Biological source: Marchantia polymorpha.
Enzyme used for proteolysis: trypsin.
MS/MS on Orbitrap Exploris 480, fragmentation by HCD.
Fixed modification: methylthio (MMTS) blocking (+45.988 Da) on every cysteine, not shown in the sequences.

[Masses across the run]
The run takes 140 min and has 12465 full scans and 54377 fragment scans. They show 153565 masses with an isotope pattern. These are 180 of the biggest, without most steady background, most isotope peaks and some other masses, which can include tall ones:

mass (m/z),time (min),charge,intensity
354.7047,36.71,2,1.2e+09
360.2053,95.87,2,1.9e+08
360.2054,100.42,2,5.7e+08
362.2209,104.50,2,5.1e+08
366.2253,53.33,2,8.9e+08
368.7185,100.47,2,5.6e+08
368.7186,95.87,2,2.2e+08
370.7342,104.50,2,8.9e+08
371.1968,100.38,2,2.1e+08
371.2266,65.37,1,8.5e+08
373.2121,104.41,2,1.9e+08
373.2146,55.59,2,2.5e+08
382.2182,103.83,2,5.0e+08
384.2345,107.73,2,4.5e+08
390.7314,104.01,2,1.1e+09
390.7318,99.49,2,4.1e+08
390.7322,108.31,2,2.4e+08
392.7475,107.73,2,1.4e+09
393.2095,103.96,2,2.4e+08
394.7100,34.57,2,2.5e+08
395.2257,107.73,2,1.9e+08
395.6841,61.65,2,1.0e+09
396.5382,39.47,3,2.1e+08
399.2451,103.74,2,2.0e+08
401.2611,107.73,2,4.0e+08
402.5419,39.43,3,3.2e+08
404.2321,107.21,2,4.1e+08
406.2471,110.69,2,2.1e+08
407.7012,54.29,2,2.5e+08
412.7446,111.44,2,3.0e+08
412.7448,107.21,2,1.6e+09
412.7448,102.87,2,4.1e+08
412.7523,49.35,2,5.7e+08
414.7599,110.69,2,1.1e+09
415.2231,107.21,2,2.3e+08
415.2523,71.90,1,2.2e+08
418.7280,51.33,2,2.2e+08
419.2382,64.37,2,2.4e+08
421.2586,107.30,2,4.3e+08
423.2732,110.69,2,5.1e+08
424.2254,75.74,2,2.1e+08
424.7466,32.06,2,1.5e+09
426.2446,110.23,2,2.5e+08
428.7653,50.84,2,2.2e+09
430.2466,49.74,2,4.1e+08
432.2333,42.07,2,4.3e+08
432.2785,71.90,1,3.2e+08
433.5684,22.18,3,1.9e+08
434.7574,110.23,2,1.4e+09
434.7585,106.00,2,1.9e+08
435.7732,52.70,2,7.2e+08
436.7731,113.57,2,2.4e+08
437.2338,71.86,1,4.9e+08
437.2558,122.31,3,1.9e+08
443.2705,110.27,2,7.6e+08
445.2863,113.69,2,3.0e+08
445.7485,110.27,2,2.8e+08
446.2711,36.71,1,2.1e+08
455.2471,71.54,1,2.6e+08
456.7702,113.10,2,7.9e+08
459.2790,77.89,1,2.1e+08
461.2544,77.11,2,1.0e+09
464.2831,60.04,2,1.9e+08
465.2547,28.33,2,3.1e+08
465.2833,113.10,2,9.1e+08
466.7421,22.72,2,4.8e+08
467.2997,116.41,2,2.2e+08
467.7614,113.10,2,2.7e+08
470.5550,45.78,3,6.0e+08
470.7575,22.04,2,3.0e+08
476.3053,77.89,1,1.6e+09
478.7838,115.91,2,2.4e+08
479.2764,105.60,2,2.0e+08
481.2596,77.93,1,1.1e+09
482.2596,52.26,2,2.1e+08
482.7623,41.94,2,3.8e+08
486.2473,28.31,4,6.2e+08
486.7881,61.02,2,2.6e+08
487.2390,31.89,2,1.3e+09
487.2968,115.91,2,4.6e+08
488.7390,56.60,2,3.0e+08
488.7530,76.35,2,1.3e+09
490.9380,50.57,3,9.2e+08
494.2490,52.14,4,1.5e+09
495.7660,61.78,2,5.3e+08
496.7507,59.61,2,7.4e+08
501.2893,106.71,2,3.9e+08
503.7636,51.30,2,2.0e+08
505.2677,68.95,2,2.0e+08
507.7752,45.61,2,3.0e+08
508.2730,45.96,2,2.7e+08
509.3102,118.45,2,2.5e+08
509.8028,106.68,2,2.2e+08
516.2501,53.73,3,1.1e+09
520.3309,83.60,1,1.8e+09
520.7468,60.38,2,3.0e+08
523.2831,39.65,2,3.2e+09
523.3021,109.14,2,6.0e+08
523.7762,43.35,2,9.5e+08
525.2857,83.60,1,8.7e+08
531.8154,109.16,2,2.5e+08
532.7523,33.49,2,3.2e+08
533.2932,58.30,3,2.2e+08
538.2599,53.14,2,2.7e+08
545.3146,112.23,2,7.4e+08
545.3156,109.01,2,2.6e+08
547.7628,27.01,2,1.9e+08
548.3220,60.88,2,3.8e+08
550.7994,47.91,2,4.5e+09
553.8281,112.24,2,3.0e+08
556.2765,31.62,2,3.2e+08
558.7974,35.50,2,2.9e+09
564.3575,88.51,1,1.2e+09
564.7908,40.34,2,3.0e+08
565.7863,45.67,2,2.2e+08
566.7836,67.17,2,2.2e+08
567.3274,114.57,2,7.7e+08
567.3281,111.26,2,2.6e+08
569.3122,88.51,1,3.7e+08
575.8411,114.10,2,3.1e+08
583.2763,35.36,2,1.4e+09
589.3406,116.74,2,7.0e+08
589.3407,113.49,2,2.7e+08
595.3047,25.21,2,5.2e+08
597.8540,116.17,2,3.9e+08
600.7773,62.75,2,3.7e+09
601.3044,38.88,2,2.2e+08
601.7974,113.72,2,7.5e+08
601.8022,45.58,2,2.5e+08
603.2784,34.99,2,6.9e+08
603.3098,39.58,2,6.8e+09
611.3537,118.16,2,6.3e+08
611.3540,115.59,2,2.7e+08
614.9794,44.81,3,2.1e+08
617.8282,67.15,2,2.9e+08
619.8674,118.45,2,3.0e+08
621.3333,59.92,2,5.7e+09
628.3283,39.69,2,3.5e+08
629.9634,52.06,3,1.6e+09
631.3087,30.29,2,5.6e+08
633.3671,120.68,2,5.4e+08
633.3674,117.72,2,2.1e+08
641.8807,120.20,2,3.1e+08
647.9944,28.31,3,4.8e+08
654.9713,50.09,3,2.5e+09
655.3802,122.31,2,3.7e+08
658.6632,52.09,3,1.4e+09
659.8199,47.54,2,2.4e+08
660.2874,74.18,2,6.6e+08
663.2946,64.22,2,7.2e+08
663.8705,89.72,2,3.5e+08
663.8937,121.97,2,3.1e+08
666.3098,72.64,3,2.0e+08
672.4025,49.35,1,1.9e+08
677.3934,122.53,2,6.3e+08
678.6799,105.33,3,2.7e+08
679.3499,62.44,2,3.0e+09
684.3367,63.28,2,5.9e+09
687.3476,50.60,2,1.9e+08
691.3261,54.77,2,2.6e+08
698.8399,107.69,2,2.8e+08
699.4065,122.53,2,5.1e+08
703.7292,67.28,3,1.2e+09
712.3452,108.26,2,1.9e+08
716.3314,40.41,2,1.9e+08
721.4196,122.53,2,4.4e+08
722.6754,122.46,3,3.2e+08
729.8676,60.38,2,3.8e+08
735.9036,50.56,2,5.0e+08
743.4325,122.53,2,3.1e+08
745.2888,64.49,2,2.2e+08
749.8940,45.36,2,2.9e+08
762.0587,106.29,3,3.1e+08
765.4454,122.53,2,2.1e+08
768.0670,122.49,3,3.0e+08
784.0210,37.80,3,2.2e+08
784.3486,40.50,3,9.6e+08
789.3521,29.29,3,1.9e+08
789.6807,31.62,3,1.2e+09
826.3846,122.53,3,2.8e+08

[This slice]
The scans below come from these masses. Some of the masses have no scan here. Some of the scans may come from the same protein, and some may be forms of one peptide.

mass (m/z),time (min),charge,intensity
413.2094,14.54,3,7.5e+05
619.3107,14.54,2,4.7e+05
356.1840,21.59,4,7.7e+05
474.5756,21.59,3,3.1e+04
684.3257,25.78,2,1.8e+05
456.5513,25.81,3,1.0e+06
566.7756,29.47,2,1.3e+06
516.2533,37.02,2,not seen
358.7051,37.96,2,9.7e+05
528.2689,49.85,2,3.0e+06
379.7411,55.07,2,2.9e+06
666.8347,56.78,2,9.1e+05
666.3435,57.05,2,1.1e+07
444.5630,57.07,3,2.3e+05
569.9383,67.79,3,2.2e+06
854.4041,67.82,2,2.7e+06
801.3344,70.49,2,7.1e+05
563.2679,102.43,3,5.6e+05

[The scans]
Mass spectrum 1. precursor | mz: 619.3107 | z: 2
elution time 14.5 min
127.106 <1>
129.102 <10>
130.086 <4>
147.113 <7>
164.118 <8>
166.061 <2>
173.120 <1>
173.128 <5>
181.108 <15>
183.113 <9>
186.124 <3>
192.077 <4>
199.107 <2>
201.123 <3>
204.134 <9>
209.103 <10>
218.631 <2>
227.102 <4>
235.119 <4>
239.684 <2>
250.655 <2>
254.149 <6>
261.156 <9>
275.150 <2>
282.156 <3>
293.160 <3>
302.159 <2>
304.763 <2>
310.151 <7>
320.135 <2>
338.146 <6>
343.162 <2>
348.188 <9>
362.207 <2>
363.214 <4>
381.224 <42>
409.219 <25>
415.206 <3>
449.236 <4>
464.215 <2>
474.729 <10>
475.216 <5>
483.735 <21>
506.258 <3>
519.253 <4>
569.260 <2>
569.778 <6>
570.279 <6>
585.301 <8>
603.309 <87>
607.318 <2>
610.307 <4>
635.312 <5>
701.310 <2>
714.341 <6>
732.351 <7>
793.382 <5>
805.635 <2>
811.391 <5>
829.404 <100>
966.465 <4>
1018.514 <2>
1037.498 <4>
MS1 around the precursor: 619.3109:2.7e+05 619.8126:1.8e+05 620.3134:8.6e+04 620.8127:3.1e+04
Peptide call: VTAHPEPGTSGGK (0.99)
Annotated peaks: 147.113 [y1+], 204.134 [y2+], 261.156 [y3+], 348.188 [y4+], 449.236 [y5+], 506.258 [y6+], 603.309 [y7+], 302.159 [y7++], 732.351 [y8+], 829.404 [y9+], 415.206 [y9++], 966.465 [y10+], 483.735 [y10++], 1037.498 [y11+], 519.253 [y11++], 569.778 [y12++], 201.123 [b2+], 409.219 [b4+], 635.312 [b6+], 129.102 [y1-H2O+], 130.086 [y1-NH3+], 186.124 [y2-H2O+], 585.301 [y7-H2O+], 714.341 [y8-H2O+], 811.391 [y9-H2O+], 474.729 [y10-H2O++], 183.113 [b2-H2O+], 254.149 [b3-H2O+], 173.128 [a2+], 381.224 [a4+], 607.318 [a6+], 610.307 [parent-H2O++], 181.108 [AH-CO internal], 199.107 [PE-CO internal], 209.103 [AH internal], 227.102 [PE internal], 235.119 [HP internal], 310.151 [TAH internal], 343.162 [PGTS internal], 569.260 [PEPGTS internal], 570.279 [y12++ M+1]

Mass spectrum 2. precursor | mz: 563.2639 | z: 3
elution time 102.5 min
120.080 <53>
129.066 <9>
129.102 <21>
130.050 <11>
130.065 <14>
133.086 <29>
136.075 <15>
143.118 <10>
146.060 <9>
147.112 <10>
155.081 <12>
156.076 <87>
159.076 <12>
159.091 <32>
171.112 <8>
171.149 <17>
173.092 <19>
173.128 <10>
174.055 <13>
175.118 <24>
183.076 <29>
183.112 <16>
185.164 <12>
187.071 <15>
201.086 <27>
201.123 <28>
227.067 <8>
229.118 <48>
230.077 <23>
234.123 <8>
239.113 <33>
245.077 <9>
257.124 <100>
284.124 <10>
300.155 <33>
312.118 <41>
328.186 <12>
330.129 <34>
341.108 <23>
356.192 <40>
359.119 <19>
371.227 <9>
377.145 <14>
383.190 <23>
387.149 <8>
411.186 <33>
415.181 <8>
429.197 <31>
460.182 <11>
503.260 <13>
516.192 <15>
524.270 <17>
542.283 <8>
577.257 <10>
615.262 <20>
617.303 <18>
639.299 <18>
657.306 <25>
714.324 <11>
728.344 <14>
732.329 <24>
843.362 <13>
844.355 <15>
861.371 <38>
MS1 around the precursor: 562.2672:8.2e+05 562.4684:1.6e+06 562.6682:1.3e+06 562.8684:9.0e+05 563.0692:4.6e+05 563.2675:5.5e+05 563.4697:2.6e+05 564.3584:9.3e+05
Peptide call: EAEVIDAVEDNFVTH (0.99)
Annotated peaks: 156.076 [y1+], 257.124 [y2+], 129.066 [y2++], 356.192 [y3+], 503.260 [y4+], 617.303 [y5+], 732.329 [y6+], 861.371 [y7+], 201.086 [b2+], 330.129 [b3+], 429.197 [b4+], 542.283 [b5+], 657.306 [b6+], 728.344 [b7+], 239.113 [y2-H2O+], 714.324 [y6-H2O+], 843.362 [y7-H2O+], 183.076 [b2-H2O+], 312.118 [b3-H2O+], 411.186 [b4-H2O+], 524.270 [b5-H2O+], 639.299 [b6-H2O+], 173.092 [a2+], 143.118 [AV-CO internal], 159.076 [DA-CO internal], 171.112 [AV internal], 173.128 [VT-CO internal], 183.112 [VT-H2O internal], 187.071 [DA internal], 201.123 [VT internal], 227.067 [ED-H2O internal], 229.118 [EV internal], 230.077 [DN internal], 245.077 [ED internal], 300.155 [AEV internal], 328.186 [VID internal], 341.108 [EDN-H2O internal], 359.119 [EDN internal], 377.145 [DNF internal], 415.181 [DAVE internal], 120.080 [imm F]

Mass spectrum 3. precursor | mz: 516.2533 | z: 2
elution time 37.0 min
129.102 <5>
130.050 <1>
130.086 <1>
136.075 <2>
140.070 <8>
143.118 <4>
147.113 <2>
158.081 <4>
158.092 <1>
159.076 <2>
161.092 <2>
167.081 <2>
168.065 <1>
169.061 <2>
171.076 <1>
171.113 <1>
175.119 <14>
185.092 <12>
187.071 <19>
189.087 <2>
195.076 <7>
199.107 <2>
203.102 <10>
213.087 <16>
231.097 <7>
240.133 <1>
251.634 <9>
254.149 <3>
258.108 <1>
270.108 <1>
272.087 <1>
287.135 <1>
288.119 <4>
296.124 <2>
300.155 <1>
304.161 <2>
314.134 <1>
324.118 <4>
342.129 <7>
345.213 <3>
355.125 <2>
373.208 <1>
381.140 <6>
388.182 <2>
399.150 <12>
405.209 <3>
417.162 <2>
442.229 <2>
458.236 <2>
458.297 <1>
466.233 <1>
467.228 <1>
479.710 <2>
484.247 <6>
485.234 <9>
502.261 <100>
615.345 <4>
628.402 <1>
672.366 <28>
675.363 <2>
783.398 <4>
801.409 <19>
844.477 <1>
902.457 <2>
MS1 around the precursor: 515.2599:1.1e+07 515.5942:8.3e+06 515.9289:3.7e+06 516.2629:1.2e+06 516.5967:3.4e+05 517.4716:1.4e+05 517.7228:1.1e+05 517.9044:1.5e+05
Peptide call: ETEGIPTER (0.99)
Annotated peaks: 175.119 [y1+], 304.161 [y2+], 405.209 [y3+], 502.261 [y4+], 251.634 [y4++], 615.345 [y5+], 672.366 [y6+], 801.409 [y7+], 902.457 [y8+], 231.097 [b2+], 417.162 [b4+], 158.092 [y1-NH3+], 287.135 [y2-NH3+], 388.182 [y3-NH3+], 484.247 [y4-H2O+], 485.234 [y4-NH3+], 783.398 [y7-H2O+], 213.087 [b2-H2O+], 342.129 [b3-H2O+], 399.150 [b4-H2O+], 203.102 [a2+], 143.118 [GI-CO internal], 159.076 [EG-CO internal], 169.061 [EG-H2O internal], 171.113 [GI internal], 187.071 [EG internal], 199.107 [PT internal], 270.108 [TEG-H2O internal], 288.119 [TEG internal], 300.155 [EGI internal]

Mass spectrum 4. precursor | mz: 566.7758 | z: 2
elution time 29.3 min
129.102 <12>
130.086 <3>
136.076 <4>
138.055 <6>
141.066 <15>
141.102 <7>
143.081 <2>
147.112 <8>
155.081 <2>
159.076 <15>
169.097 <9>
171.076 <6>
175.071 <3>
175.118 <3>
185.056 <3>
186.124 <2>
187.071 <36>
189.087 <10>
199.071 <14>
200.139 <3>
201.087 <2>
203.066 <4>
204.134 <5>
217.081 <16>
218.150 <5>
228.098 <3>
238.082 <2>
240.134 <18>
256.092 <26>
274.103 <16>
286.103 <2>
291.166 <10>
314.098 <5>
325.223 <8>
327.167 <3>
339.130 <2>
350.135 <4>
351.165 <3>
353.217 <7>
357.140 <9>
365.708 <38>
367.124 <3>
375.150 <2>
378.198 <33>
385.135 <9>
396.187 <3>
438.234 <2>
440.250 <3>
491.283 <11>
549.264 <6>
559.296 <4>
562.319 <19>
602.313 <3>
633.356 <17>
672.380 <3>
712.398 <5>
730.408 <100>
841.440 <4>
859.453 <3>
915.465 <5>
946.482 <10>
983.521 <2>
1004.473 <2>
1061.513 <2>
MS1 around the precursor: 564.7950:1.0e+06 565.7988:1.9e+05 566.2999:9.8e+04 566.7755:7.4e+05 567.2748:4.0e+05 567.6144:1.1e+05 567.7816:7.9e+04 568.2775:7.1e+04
Peptide call: ADSEPAAISSGK (0.99)
Annotated peaks: 147.112 [y1+], 204.134 [y2+], 291.166 [y3+], 378.198 [y4+], 491.283 [y5+], 562.319 [y6+], 633.356 [y7+], 730.408 [y8+], 365.708 [y8++], 859.453 [y9+], 946.482 [y10+], 1061.513 [y11+], 187.071 [b2+], 274.103 [b3+], 129.102 [y1-H2O+], 130.086 [y1-NH3+], 186.124 [y2-H2O+], 712.398 [y8-H2O+], 841.440 [y9-H2O+], 256.092 [b3-H2O+], 385.135 [b4-H2O+], 159.076 [a2+], 141.102 [PA-CO internal], 143.081 [AA internal], 169.097 [PA internal], 175.071 [SS internal], 185.056 [DS-H2O internal], 189.087 [SE-CO internal], 199.071 [SE-H2O internal], 203.066 [DS internal], 217.081 [SE internal], 240.134 [PAA internal], 353.217 [PAAI internal], 440.250 [PAAIS internal]

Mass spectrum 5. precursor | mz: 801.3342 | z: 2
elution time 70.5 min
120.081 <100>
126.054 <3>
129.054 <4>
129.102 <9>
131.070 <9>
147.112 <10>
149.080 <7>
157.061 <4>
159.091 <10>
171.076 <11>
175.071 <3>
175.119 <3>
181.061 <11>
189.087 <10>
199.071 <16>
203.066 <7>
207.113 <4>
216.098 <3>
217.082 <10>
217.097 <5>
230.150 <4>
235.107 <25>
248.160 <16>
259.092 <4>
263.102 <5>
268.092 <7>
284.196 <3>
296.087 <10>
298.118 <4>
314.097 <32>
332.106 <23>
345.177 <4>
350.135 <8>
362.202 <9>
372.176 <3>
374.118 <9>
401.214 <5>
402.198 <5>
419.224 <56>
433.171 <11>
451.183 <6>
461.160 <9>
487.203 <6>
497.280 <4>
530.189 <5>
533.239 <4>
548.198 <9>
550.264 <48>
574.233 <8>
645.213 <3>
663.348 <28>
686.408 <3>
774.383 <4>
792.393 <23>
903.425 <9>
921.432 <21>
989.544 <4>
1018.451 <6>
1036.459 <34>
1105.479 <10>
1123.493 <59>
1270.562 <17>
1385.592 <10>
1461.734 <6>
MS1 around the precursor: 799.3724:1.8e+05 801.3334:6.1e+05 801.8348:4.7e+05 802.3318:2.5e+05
Peptide call: ESDFSDEELMGNTK (0.99)
Annotated peaks: 147.112 [y1+], 248.160 [y2+], 362.202 [y3+], 419.224 [y4+], 550.264 [y5+], 663.348 [y6+], 792.393 [y7+], 921.432 [y8+], 1036.459 [y9+], 1123.493 [y10+], 1270.562 [y11+], 1385.592 [y12+], 217.082 [b2+], 332.106 [b3+], 129.102 [y1-H2O+], 230.150 [y2-H2O+], 345.177 [y3-NH3+], 401.214 [y4-H2O+], 402.198 [y4-NH3+], 533.239 [y5-NH3+], 774.383 [y7-H2O+], 903.425 [y8-H2O+], 1018.451 [y9-H2O+], 1105.479 [y10-H2O+], 199.071 [b2-H2O+], 314.097 [b3-H2O+], 548.198 [b5-H2O+], 189.087 [a2+], 175.071 [SD-CO internal], 203.066 [SD internal], 207.113 [FS-CO internal], 216.098 [NT internal], 217.097 [FS-H2O internal], 235.107 [FS internal], 259.092 [EE internal], 263.102 [DF internal], 350.135 [SDF internal], 372.176 [EEL internal], 374.118 [DEE internal], 487.203 [DEEL internal], 120.081 [imm F]

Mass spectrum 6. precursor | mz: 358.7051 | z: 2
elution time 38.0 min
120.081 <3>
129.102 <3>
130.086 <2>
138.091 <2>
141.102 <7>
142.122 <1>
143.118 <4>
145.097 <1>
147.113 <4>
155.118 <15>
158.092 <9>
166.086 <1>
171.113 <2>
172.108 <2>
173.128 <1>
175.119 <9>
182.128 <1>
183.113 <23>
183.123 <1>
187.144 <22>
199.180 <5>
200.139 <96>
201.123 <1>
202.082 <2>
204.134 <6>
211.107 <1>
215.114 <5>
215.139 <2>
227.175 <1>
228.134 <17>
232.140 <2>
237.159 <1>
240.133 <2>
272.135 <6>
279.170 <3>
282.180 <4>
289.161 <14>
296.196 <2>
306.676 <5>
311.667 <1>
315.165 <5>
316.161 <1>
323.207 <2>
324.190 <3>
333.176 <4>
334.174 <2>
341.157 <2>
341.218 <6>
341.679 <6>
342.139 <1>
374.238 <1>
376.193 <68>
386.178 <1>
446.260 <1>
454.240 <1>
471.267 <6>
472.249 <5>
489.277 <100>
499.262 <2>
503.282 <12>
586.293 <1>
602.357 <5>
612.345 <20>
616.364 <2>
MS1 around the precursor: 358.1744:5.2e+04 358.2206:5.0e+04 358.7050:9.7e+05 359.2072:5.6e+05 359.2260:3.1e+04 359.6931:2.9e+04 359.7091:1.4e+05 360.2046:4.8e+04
Peptide call: NLLSGGR (0.95)
Annotated peaks: 175.119 [y1+], 232.140 [y2+], 289.161 [y3+], 376.193 [y4+], 489.277 [y5+], 602.357 [y6+], 228.134 [b2+], 341.218 [b3+], 158.092 [y1-NH3+], 215.114 [y2-NH3+], 272.135 [y3-NH3+], 471.267 [y5-H2O+], 472.249 [y5-NH3+], 211.107 [b2-NH3+], 323.207 [b3-H2O+], 324.190 [b3-NH3+], 200.139 [a2+], 173.128 [LS-CO internal], 183.113 [LS-H2O internal], 199.180 [LL-CO internal], 201.123 [LS internal], 202.082 [SGG internal], 227.175 [LL internal], 315.165 [LSGG internal]

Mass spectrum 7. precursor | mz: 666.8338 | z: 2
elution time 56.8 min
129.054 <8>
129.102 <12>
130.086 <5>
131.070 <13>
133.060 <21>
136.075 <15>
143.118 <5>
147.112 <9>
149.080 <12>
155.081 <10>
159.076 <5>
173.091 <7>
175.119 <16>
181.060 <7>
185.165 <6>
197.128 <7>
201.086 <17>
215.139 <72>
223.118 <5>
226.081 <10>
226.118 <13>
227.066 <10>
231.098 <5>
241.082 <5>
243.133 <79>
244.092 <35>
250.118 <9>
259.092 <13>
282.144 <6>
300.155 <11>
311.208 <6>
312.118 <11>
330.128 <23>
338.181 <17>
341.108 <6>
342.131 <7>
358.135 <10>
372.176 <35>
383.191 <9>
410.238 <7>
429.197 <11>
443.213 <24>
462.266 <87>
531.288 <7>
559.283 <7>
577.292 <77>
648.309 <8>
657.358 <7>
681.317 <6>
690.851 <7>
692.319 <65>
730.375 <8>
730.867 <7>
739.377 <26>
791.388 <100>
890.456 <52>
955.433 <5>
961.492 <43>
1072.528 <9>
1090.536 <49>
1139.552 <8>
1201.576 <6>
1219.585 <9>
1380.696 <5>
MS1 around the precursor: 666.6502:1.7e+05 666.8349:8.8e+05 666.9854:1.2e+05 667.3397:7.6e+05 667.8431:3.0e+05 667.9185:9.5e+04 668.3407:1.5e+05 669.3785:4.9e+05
Peptide call: IEEAVVDN[Deamidated]SLSR (0.99)
Annotated peaks: 175.119 [y1+], 462.266 [y4+], 577.292 [y5+], 692.319 [y6+], 791.388 [y7+], 890.456 [y8+], 961.492 [y9+], 1090.536 [y10+], 1219.585 [y11+], 243.133 [b2+], 372.176 [b3+], 443.213 [b4+], 559.283 [y5-H2O+], 1072.528 [y10-H2O+], 1201.576 [y11-H2O+], 215.139 [a2+], 173.091 [EA-CO internal], 201.086 [EA internal], 231.098 [EE-CO internal], 241.082 [EE-H2O internal], 259.092 [EE internal], 282.144 [EAV-H2O internal], 300.155 [EAV internal], 312.118 [EEA-H2O internal], 330.128 [EEA internal], 429.197 [EEAV internal]

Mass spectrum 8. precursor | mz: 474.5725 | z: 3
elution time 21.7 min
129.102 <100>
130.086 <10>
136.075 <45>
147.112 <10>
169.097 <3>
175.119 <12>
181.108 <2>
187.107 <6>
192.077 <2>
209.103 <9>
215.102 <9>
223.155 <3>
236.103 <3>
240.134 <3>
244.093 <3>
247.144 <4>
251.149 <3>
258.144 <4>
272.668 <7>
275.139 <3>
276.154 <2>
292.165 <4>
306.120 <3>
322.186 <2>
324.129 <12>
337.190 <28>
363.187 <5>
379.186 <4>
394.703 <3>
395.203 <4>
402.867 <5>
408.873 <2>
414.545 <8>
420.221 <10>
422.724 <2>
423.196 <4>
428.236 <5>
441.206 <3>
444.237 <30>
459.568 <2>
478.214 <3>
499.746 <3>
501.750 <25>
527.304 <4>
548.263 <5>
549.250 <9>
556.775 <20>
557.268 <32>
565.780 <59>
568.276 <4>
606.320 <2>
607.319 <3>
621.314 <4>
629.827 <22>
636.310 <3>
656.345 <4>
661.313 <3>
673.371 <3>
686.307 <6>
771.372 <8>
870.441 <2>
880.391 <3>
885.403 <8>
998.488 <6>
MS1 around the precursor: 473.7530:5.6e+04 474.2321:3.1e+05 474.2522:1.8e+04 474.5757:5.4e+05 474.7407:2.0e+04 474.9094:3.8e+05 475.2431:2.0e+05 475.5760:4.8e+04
Peptide call: YKQDVDEVNRR (0.99)
Annotated peaks: 175.119 [y1+], 272.668 [y4++], 673.371 [y5+], 337.190 [y5++], 394.703 [y6++], 444.237 [y7++], 501.750 [y8++], 565.780 [y9++], 629.827 [y10++], 292.165 [b2+], 420.221 [b3+], 428.236 [y3-NH3+], 527.304 [y4-NH3+], 656.345 [y5-NH3+], 771.372 [y6-NH3+], 870.441 [y7-NH3+], 556.775 [y9-H2O++], 557.268 [y9-NH3++], 621.314 [y10-NH3++], 275.139 [b2-NH3+], 244.093 [QD internal], 136.075 [imm Y]
Likely co-fragmented peptide: VDAHIAQHADSEK/3 at m/z 474.23, with 147.112 [y1+], 215.102 [b2+], 276.154 [y2+], 363.187 [y3+], 423.196 [b4+], 478.214 [y4+], 549.250 [y5+], 607.319 [b6+], 686.307 [y6+], 885.403 [y8+], 998.488 [y9+]

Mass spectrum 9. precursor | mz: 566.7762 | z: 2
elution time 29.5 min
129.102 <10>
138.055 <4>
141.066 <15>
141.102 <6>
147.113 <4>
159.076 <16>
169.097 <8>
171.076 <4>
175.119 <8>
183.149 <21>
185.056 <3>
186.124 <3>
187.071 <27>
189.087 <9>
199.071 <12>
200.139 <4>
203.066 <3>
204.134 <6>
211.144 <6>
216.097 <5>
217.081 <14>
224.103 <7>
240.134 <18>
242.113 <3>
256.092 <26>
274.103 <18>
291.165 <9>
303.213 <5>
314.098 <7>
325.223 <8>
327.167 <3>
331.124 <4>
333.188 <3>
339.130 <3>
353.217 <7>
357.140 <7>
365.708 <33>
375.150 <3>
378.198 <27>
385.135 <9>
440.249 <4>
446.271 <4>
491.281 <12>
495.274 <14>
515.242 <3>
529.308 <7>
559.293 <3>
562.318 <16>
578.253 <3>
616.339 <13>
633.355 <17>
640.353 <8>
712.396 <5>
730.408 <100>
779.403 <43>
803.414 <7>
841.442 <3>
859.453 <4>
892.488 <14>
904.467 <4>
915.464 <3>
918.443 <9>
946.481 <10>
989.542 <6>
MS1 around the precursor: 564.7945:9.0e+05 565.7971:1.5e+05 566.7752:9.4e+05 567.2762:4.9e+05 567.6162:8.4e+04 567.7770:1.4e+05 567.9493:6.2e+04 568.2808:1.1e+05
The same precursor as scan 4 and at about the same time. Recurring here: scan 4's y4+, y5+, y6+, y7+, y8+, y8++, y9+ and y10+.
Peptide call: ADSEPAAISSGK (0.99)
Annotated peaks: 147.113 [y1+], 204.134 [y2+], 291.165 [y3+], 378.198 [y4+], 491.281 [y5+], 562.318 [y6+], 633.355 [y7+], 730.408 [y8+], 365.708 [y8++], 859.453 [y9+], 946.481 [y10+], 187.071 [b2+], 274.103 [b3+], 129.102 [y1-H2O+], 186.124 [y2-H2O+], 712.396 [y8-H2O+], 841.442 [y9-H2O+], 256.092 [b3-H2O+], 385.135 [b4-H2O+], 159.076 [a2+], 141.102 [PA-CO internal], 169.097 [PA internal], 185.056 [DS-H2O internal], 189.087 [SE-CO internal], 199.071 [SE-H2O internal], 203.066 [DS internal], 217.081 [SE internal], 240.134 [PAA internal], 353.217 [PAAI internal], 440.249 [PAAIS internal]

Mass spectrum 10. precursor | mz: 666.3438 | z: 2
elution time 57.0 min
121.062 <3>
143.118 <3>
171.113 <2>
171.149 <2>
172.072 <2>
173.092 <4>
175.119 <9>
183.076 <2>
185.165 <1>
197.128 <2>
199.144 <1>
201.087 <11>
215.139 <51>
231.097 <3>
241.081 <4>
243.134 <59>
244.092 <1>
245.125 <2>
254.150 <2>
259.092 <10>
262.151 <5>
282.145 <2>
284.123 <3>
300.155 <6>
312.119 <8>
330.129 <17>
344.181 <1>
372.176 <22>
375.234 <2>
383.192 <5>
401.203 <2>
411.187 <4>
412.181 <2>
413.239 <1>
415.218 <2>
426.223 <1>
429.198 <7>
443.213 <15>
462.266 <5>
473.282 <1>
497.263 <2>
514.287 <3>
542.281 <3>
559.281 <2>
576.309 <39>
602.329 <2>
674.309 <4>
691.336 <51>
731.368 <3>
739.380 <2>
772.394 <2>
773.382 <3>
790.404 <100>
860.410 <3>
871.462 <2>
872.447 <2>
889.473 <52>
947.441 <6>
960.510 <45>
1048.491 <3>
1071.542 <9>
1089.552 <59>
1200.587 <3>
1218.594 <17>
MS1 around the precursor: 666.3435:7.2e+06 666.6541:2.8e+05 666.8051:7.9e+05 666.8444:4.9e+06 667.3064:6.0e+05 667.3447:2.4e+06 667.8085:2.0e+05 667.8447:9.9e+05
Compared with scan 7, this peptide measures about 0.98 Da lighter. Shared peaks include scan 7's b2+, b3+, b4+, y1+ and y4+. Moved by the same mass: scan 7's y5+ to 576.309, y6+ to 691.336, y7+ to 790.404, y8+ to 889.473, y9+ to 960.510.
Peptide call: IEEAVVDNSLSR (0.99)
Annotated peaks: 175.119 [y1+], 262.151 [y2+], 375.234 [y3+], 462.266 [y4+], 576.309 [y5+], 691.336 [y6+], 790.404 [y7+], 889.473 [y8+], 960.510 [y9+], 1089.552 [y10+], 1218.594 [y11+], 243.134 [b2+], 372.176 [b3+], 443.213 [b4+], 542.281 [b5+], 245.125 [y2-NH3+], 559.281 [y5-NH3+], 674.309 [y6-NH3+], 772.394 [y7-H2O+], 773.382 [y7-NH3+], 871.462 [y8-H2O+], 872.447 [y8-NH3+], 1071.542 [y10-H2O+], 1200.587 [y11-H2O+], 215.139 [a2+], 344.181 [a3+], 415.218 [a4+], 514.287 [a5+], 143.118 [AV-CO internal], 171.113 [AV internal], 171.149 [VV-CO internal], 173.092 [EA-CO internal], 183.076 [EA-H2O internal], 199.144 [VV internal], 201.087 [EA internal], 231.097 [EE-CO internal], 241.081 [EE-H2O internal], 259.092 [EE internal], 282.145 [EAV-H2O internal], 300.155 [EAV internal], 312.119 [EEA-H2O internal], 330.129 [EEA internal], 429.198 [EEAV internal]

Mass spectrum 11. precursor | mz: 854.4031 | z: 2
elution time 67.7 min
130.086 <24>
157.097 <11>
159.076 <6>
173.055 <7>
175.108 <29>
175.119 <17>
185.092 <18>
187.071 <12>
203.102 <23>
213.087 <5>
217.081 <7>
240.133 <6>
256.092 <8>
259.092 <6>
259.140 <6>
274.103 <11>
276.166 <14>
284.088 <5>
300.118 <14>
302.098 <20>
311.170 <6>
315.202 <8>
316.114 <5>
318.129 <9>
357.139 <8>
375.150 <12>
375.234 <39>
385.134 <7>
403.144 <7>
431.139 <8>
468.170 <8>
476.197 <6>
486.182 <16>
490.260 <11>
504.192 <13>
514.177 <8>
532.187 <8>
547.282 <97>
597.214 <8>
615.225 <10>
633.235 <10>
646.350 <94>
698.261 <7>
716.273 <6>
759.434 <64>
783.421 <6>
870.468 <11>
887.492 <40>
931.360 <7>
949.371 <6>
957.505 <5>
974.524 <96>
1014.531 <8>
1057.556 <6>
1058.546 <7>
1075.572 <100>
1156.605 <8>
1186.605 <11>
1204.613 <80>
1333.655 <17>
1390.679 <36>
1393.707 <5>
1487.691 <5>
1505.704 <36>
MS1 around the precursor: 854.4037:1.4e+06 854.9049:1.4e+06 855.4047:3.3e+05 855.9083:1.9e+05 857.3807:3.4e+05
Peptide call: TTDGEETSQIVGDVTR (0.99)
Annotated peaks: 175.119 [y1+], 276.166 [y2+], 375.234 [y3+], 490.260 [y4+], 547.282 [y5+], 646.350 [y6+], 759.434 [y7+], 887.492 [y8+], 974.524 [y9+], 1075.572 [y10+], 1204.613 [y11+], 1333.655 [y12+], 1390.679 [y13+], 1505.704 [y14+], 203.102 [b2+], 318.129 [b3+], 375.150 [b4+], 504.192 [b5+], 633.235 [b6+], 949.371 [b9+], 259.140 [y2-NH3+], 870.468 [y8-NH3+], 957.505 [y9-NH3+], 1057.556 [y10-H2O+], 1058.546 [y10-NH3+], 1186.605 [y11-H2O+], 1487.691 [y14-H2O+], 185.092 [b2-H2O+], 300.118 [b3-H2O+], 357.139 [b4-H2O+], 486.182 [b5-H2O+], 615.225 [b6-H2O+], 716.273 [b7-H2O+], 931.360 [b9-H2O+], 175.108 [a2+], 476.197 [a5+], 157.097 [VG internal], 159.076 [GE-CO internal], 173.055 [DG internal], 187.071 [GE internal], 217.081 [TD internal], 256.092 [TDG-H2O internal], 259.092 [EE internal], 274.103 [TDG internal], 284.088 [DGE-H2O internal], 302.098 [DGE internal], 316.114 [GEE internal], 403.144 [TDGE internal], 431.139 [DGEE internal]

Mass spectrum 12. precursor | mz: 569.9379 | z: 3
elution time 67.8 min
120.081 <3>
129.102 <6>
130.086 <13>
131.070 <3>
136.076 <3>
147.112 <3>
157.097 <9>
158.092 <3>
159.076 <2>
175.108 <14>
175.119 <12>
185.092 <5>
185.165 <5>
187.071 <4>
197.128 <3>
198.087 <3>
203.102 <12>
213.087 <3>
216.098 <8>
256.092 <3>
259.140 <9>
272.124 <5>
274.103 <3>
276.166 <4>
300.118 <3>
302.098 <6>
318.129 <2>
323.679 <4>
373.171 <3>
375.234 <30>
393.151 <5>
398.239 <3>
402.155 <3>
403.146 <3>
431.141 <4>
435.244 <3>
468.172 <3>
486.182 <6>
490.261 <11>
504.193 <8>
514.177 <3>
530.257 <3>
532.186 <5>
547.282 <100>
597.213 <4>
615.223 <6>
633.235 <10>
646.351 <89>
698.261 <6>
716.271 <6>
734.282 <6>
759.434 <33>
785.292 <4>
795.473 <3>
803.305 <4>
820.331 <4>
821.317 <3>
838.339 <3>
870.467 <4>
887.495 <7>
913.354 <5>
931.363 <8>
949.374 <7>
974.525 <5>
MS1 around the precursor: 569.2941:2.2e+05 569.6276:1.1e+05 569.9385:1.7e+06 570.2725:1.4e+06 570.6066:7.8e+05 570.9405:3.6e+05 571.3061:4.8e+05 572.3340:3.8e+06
The same neutral mass as scan 11, at another charge and at about the same time. The peaks in common include scan 11's y2+, y3+, y4+, y5+, y6+, y7+, y8+ and y9+.
Peptide call: TTDGEETSQIVGDVTR (0.99)
Annotated peaks: 175.119 [y1+], 276.166 [y2+], 375.234 [y3+], 490.261 [y4+], 547.282 [y5+], 646.351 [y6+], 323.679 [y6++], 759.434 [y7+], 887.495 [y8+], 974.525 [y9+], 203.102 [b2+], 318.129 [b3+], 504.193 [b5+], 633.235 [b6+], 734.282 [b7+], 821.317 [b8+], 949.374 [b9+], 158.092 [y1-NH3+], 259.140 [y2-NH3+], 530.257 [y5-NH3+], 870.467 [y8-NH3+], 435.244 [y8-H2O++], 185.092 [b2-H2O+], 300.118 [b3-H2O+], 486.182 [b5-H2O+], 615.223 [b6-H2O+], 716.271 [b7-H2O+], 803.305 [b8-H2O+], 931.363 [b9-H2O+], 175.108 [a2+], 129.102 [VG-CO internal], 157.097 [VG internal], 159.076 [GE-CO internal], 187.071 [GE internal], 198.087 [SQ-H2O internal], 216.098 [SQ internal], 256.092 [TDG-H2O internal], 272.124 [VGD internal], 274.103 [TDG internal], 302.098 [DGE internal], 373.171 [GDVT internal], 398.239 [QIVG internal], 403.146 [TDGE internal], 431.141 [DGEE internal]

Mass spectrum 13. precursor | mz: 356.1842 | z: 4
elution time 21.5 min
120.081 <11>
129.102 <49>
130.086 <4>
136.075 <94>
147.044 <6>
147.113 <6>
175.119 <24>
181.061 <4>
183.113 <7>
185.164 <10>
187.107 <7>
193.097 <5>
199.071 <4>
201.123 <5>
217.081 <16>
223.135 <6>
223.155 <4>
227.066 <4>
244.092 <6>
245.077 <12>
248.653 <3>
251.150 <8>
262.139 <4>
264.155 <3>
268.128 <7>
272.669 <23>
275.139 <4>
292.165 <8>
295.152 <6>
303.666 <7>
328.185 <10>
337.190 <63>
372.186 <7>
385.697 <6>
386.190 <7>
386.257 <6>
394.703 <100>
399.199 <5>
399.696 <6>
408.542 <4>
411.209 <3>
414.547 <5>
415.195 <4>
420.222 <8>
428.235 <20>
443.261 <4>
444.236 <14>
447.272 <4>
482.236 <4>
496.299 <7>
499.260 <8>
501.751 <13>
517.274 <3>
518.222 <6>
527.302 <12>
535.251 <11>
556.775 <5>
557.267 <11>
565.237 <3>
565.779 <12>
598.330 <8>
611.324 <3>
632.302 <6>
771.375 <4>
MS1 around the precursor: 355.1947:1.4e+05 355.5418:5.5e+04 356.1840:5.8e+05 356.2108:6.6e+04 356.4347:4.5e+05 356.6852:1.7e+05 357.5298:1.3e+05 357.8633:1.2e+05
Same neutral mass as scan 8, at another charge and at about the same time. Shared peaks include that scan's b3+, y1+, y4++, y5++, y6++, y7++, y8++ and y9++.
Peptide call: YKQDVDEVNRR (0.99)
Annotated peaks: 175.119 [y1+], 223.135 [y3++], 272.669 [y4++], 337.190 [y5++], 394.703 [y6++], 444.236 [y7++], 501.751 [y8++], 565.779 [y9++], 292.165 [b2+], 420.222 [b3+], 535.251 [b4+], 268.128 [b4++], 428.235 [y3-NH3+], 527.302 [y4-NH3+], 264.155 [y4-NH3++], 328.185 [y5-H2O++], 771.375 [y6-NH3+], 385.697 [y6-H2O++], 386.190 [y6-NH3++], 556.775 [y9-H2O++], 557.267 [y9-NH3++], 275.139 [b2-NH3+], 518.222 [b4-NH3+], 217.081 [DE-CO internal], 227.066 [DE-H2O internal], 244.092 [QD internal], 245.077 [DE internal], 372.186 [KQD internal], 499.260 [EVNR internal], 136.075 [imm Y]

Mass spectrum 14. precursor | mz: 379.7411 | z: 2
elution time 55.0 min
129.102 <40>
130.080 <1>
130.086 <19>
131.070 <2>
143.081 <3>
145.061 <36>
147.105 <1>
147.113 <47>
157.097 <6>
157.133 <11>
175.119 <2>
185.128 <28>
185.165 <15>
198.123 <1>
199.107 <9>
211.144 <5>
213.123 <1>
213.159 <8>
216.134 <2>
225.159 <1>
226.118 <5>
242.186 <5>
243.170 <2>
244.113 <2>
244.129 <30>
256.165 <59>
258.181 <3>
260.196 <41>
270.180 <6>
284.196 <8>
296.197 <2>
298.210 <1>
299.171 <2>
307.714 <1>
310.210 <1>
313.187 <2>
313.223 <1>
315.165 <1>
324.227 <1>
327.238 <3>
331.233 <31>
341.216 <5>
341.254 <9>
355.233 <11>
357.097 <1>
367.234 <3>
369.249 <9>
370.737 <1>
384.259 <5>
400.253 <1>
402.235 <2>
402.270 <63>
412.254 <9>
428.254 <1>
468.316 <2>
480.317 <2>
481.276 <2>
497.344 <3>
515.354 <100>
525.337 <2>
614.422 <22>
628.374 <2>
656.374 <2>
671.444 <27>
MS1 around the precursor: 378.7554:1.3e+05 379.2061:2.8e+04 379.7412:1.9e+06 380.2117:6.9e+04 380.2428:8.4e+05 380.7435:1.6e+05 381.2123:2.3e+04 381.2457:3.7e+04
Peptide call: SGVLAALK (0.99)
Annotated peaks: 147.113 [y1+], 260.196 [y2+], 331.233 [y3+], 402.270 [y4+], 515.354 [y5+], 258.181 [y5++], 614.422 [y6+], 307.714 [y6++], 671.444 [y7+], 145.061 [b2+], 244.129 [b3+], 428.254 [b5+], 129.102 [y1-H2O+], 130.086 [y1-NH3+], 242.186 [y2-H2O+], 243.170 [y2-NH3+], 313.223 [y3-H2O+], 384.259 [y4-H2O+], 226.118 [b3-H2O+], 481.276 [b6-H2O+], 216.134 [a3+], 400.253 [a5+], 370.737 [parent-H2O++], 143.081 [AA internal], 157.097 [GV internal], 157.133 [LA-CO internal], 185.128 [LA internal], 185.165 [VL-CO internal], 213.159 [VL internal], 256.165 [LAA internal], 270.180 [GVL internal], 284.196 [VLA internal], 341.216 [GVLA internal], 355.233 [VLAA internal], 369.249 [LAAL internal]

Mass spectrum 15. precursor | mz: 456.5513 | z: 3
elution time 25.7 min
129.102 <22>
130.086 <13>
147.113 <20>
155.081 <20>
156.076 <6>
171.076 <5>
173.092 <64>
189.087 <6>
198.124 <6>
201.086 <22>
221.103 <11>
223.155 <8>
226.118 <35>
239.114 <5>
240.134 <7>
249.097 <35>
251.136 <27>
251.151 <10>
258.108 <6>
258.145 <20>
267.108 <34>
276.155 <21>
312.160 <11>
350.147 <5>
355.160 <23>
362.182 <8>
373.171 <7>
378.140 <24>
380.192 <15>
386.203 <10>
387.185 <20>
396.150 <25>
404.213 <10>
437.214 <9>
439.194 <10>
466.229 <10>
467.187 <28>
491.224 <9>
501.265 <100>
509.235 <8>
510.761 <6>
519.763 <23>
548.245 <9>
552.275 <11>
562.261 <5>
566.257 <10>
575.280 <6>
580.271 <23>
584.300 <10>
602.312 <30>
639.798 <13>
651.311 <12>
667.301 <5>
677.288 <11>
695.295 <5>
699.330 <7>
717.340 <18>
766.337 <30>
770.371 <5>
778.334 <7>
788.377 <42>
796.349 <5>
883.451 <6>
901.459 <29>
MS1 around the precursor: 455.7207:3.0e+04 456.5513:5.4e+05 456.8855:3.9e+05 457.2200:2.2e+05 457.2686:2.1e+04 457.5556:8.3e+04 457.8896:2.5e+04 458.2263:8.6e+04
Peptide call: AEEHLADTPQEK (0.99)
Annotated peaks: 147.113 [y1+], 276.155 [y2+], 404.213 [y3+], 501.265 [y4+], 251.136 [y4++], 602.312 [y5+], 717.340 [y6+], 788.377 [y7+], 901.459 [y8+], 519.763 [y9++], 201.086 [b2+], 467.187 [b4+], 580.271 [b5+], 651.311 [b6+], 766.337 [b7+], 129.102 [y1-H2O+], 130.086 [y1-NH3+], 258.145 [y2-H2O+], 386.203 [y3-H2O+], 387.185 [y3-NH3+], 584.300 [y5-H2O+], 699.330 [y6-H2O+], 770.371 [y7-H2O+], 883.451 [y8-H2O+], 510.761 [y9-H2O++], 575.280 [y10-H2O++], 639.798 [y11-H2O++], 562.261 [b5-H2O+], 173.092 [a2+], 439.194 [a4+], 552.275 [a5+], 198.124 [PQ-CO internal], 223.155 [HL-CO internal], 226.118 [PQ internal], 239.114 [EH-CO internal], 249.097 [EH-H2O internal], 251.151 [HL internal], 258.108 [QE internal], 267.108 [EH internal], 355.160 [PQE internal], 362.182 [EHL-H2O internal], 378.140 [EEH-H2O internal], 380.192 [EHL internal], 396.150 [EEH internal], 437.214 [HLAD internal], 509.235 [EEHL internal]

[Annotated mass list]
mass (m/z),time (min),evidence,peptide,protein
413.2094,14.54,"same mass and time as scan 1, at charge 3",VTAHPEPGTSGGK,SM/Sec1-family protein (A0A176VIM0)
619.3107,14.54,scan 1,VTAHPEPGTSGGK,SM/Sec1-family protein (A0A176VIM0)
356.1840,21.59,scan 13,YKQDVDEVNRR,SM/Sec1-family protein (A0A176VIM0)
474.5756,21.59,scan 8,YKQDVDEVNRR,SM/Sec1-family protein (A0A176VIM0)
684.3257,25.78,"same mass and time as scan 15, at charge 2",AEEHLADTPQEK,Uncharacterized protein (A0A176VQ56)
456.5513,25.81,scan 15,AEEHLADTPQEK,Uncharacterized protein (A0A176VQ56)
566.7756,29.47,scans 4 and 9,ADSEPAAISSGK,Uncharacterized protein (A0A176VQ56)
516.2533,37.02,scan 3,ETEGIPTER,Uncharacterized protein (A0A176VQ56)
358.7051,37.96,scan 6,NLLSGGR,SM/Sec1-family protein (A0A176VIM0)
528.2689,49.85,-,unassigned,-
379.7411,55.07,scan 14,SGVLAALK,SM/Sec1-family protein (A0A176VIM0)
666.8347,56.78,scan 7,IEEAVVDN[Deamidated]SLSR,Uncharacterized protein (A0A176VQ56)
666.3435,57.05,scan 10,IEEAVVDNSLSR,Uncharacterized protein (A0A176VQ56)
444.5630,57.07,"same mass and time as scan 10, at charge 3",IEEAVVDNSLSR,Uncharacterized protein (A0A176VQ56)
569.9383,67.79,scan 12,TTDGEETSQIVGDVTR,Uncharacterized protein (A0A176VQ56)
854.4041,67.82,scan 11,TTDGEETSQIVGDVTR,Uncharacterized protein (A0A176VQ56)
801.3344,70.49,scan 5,ESDFSDEELMGNTK,SM/Sec1-family protein (A0A176VIM0)
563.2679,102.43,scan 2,EAEVIDAVEDNFVTH,Uncharacterized protein (A0A176VQ56)

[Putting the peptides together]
- Scans 1, 5, 6, 8, 13 and 14: 5 peptides of SM/Sec1-family protein (AXG93_3960s1440, A0A176VIM0). These scans cover residues 401-413, 452-462, 468-481, 538-545 and 637-643 of its 745 residues.
- Scans 2, 3, 4, 7, 9, 10, 11, 12 and 15: 6 peptides of Uncharacterized protein (AXG93_2381s1380, A0A176VQ56). These scans cover residues 3503-3514, 3800-3814, 3824-3835, 3851-3859, 3943-3958 and 3970-3981 of its 4266 residues.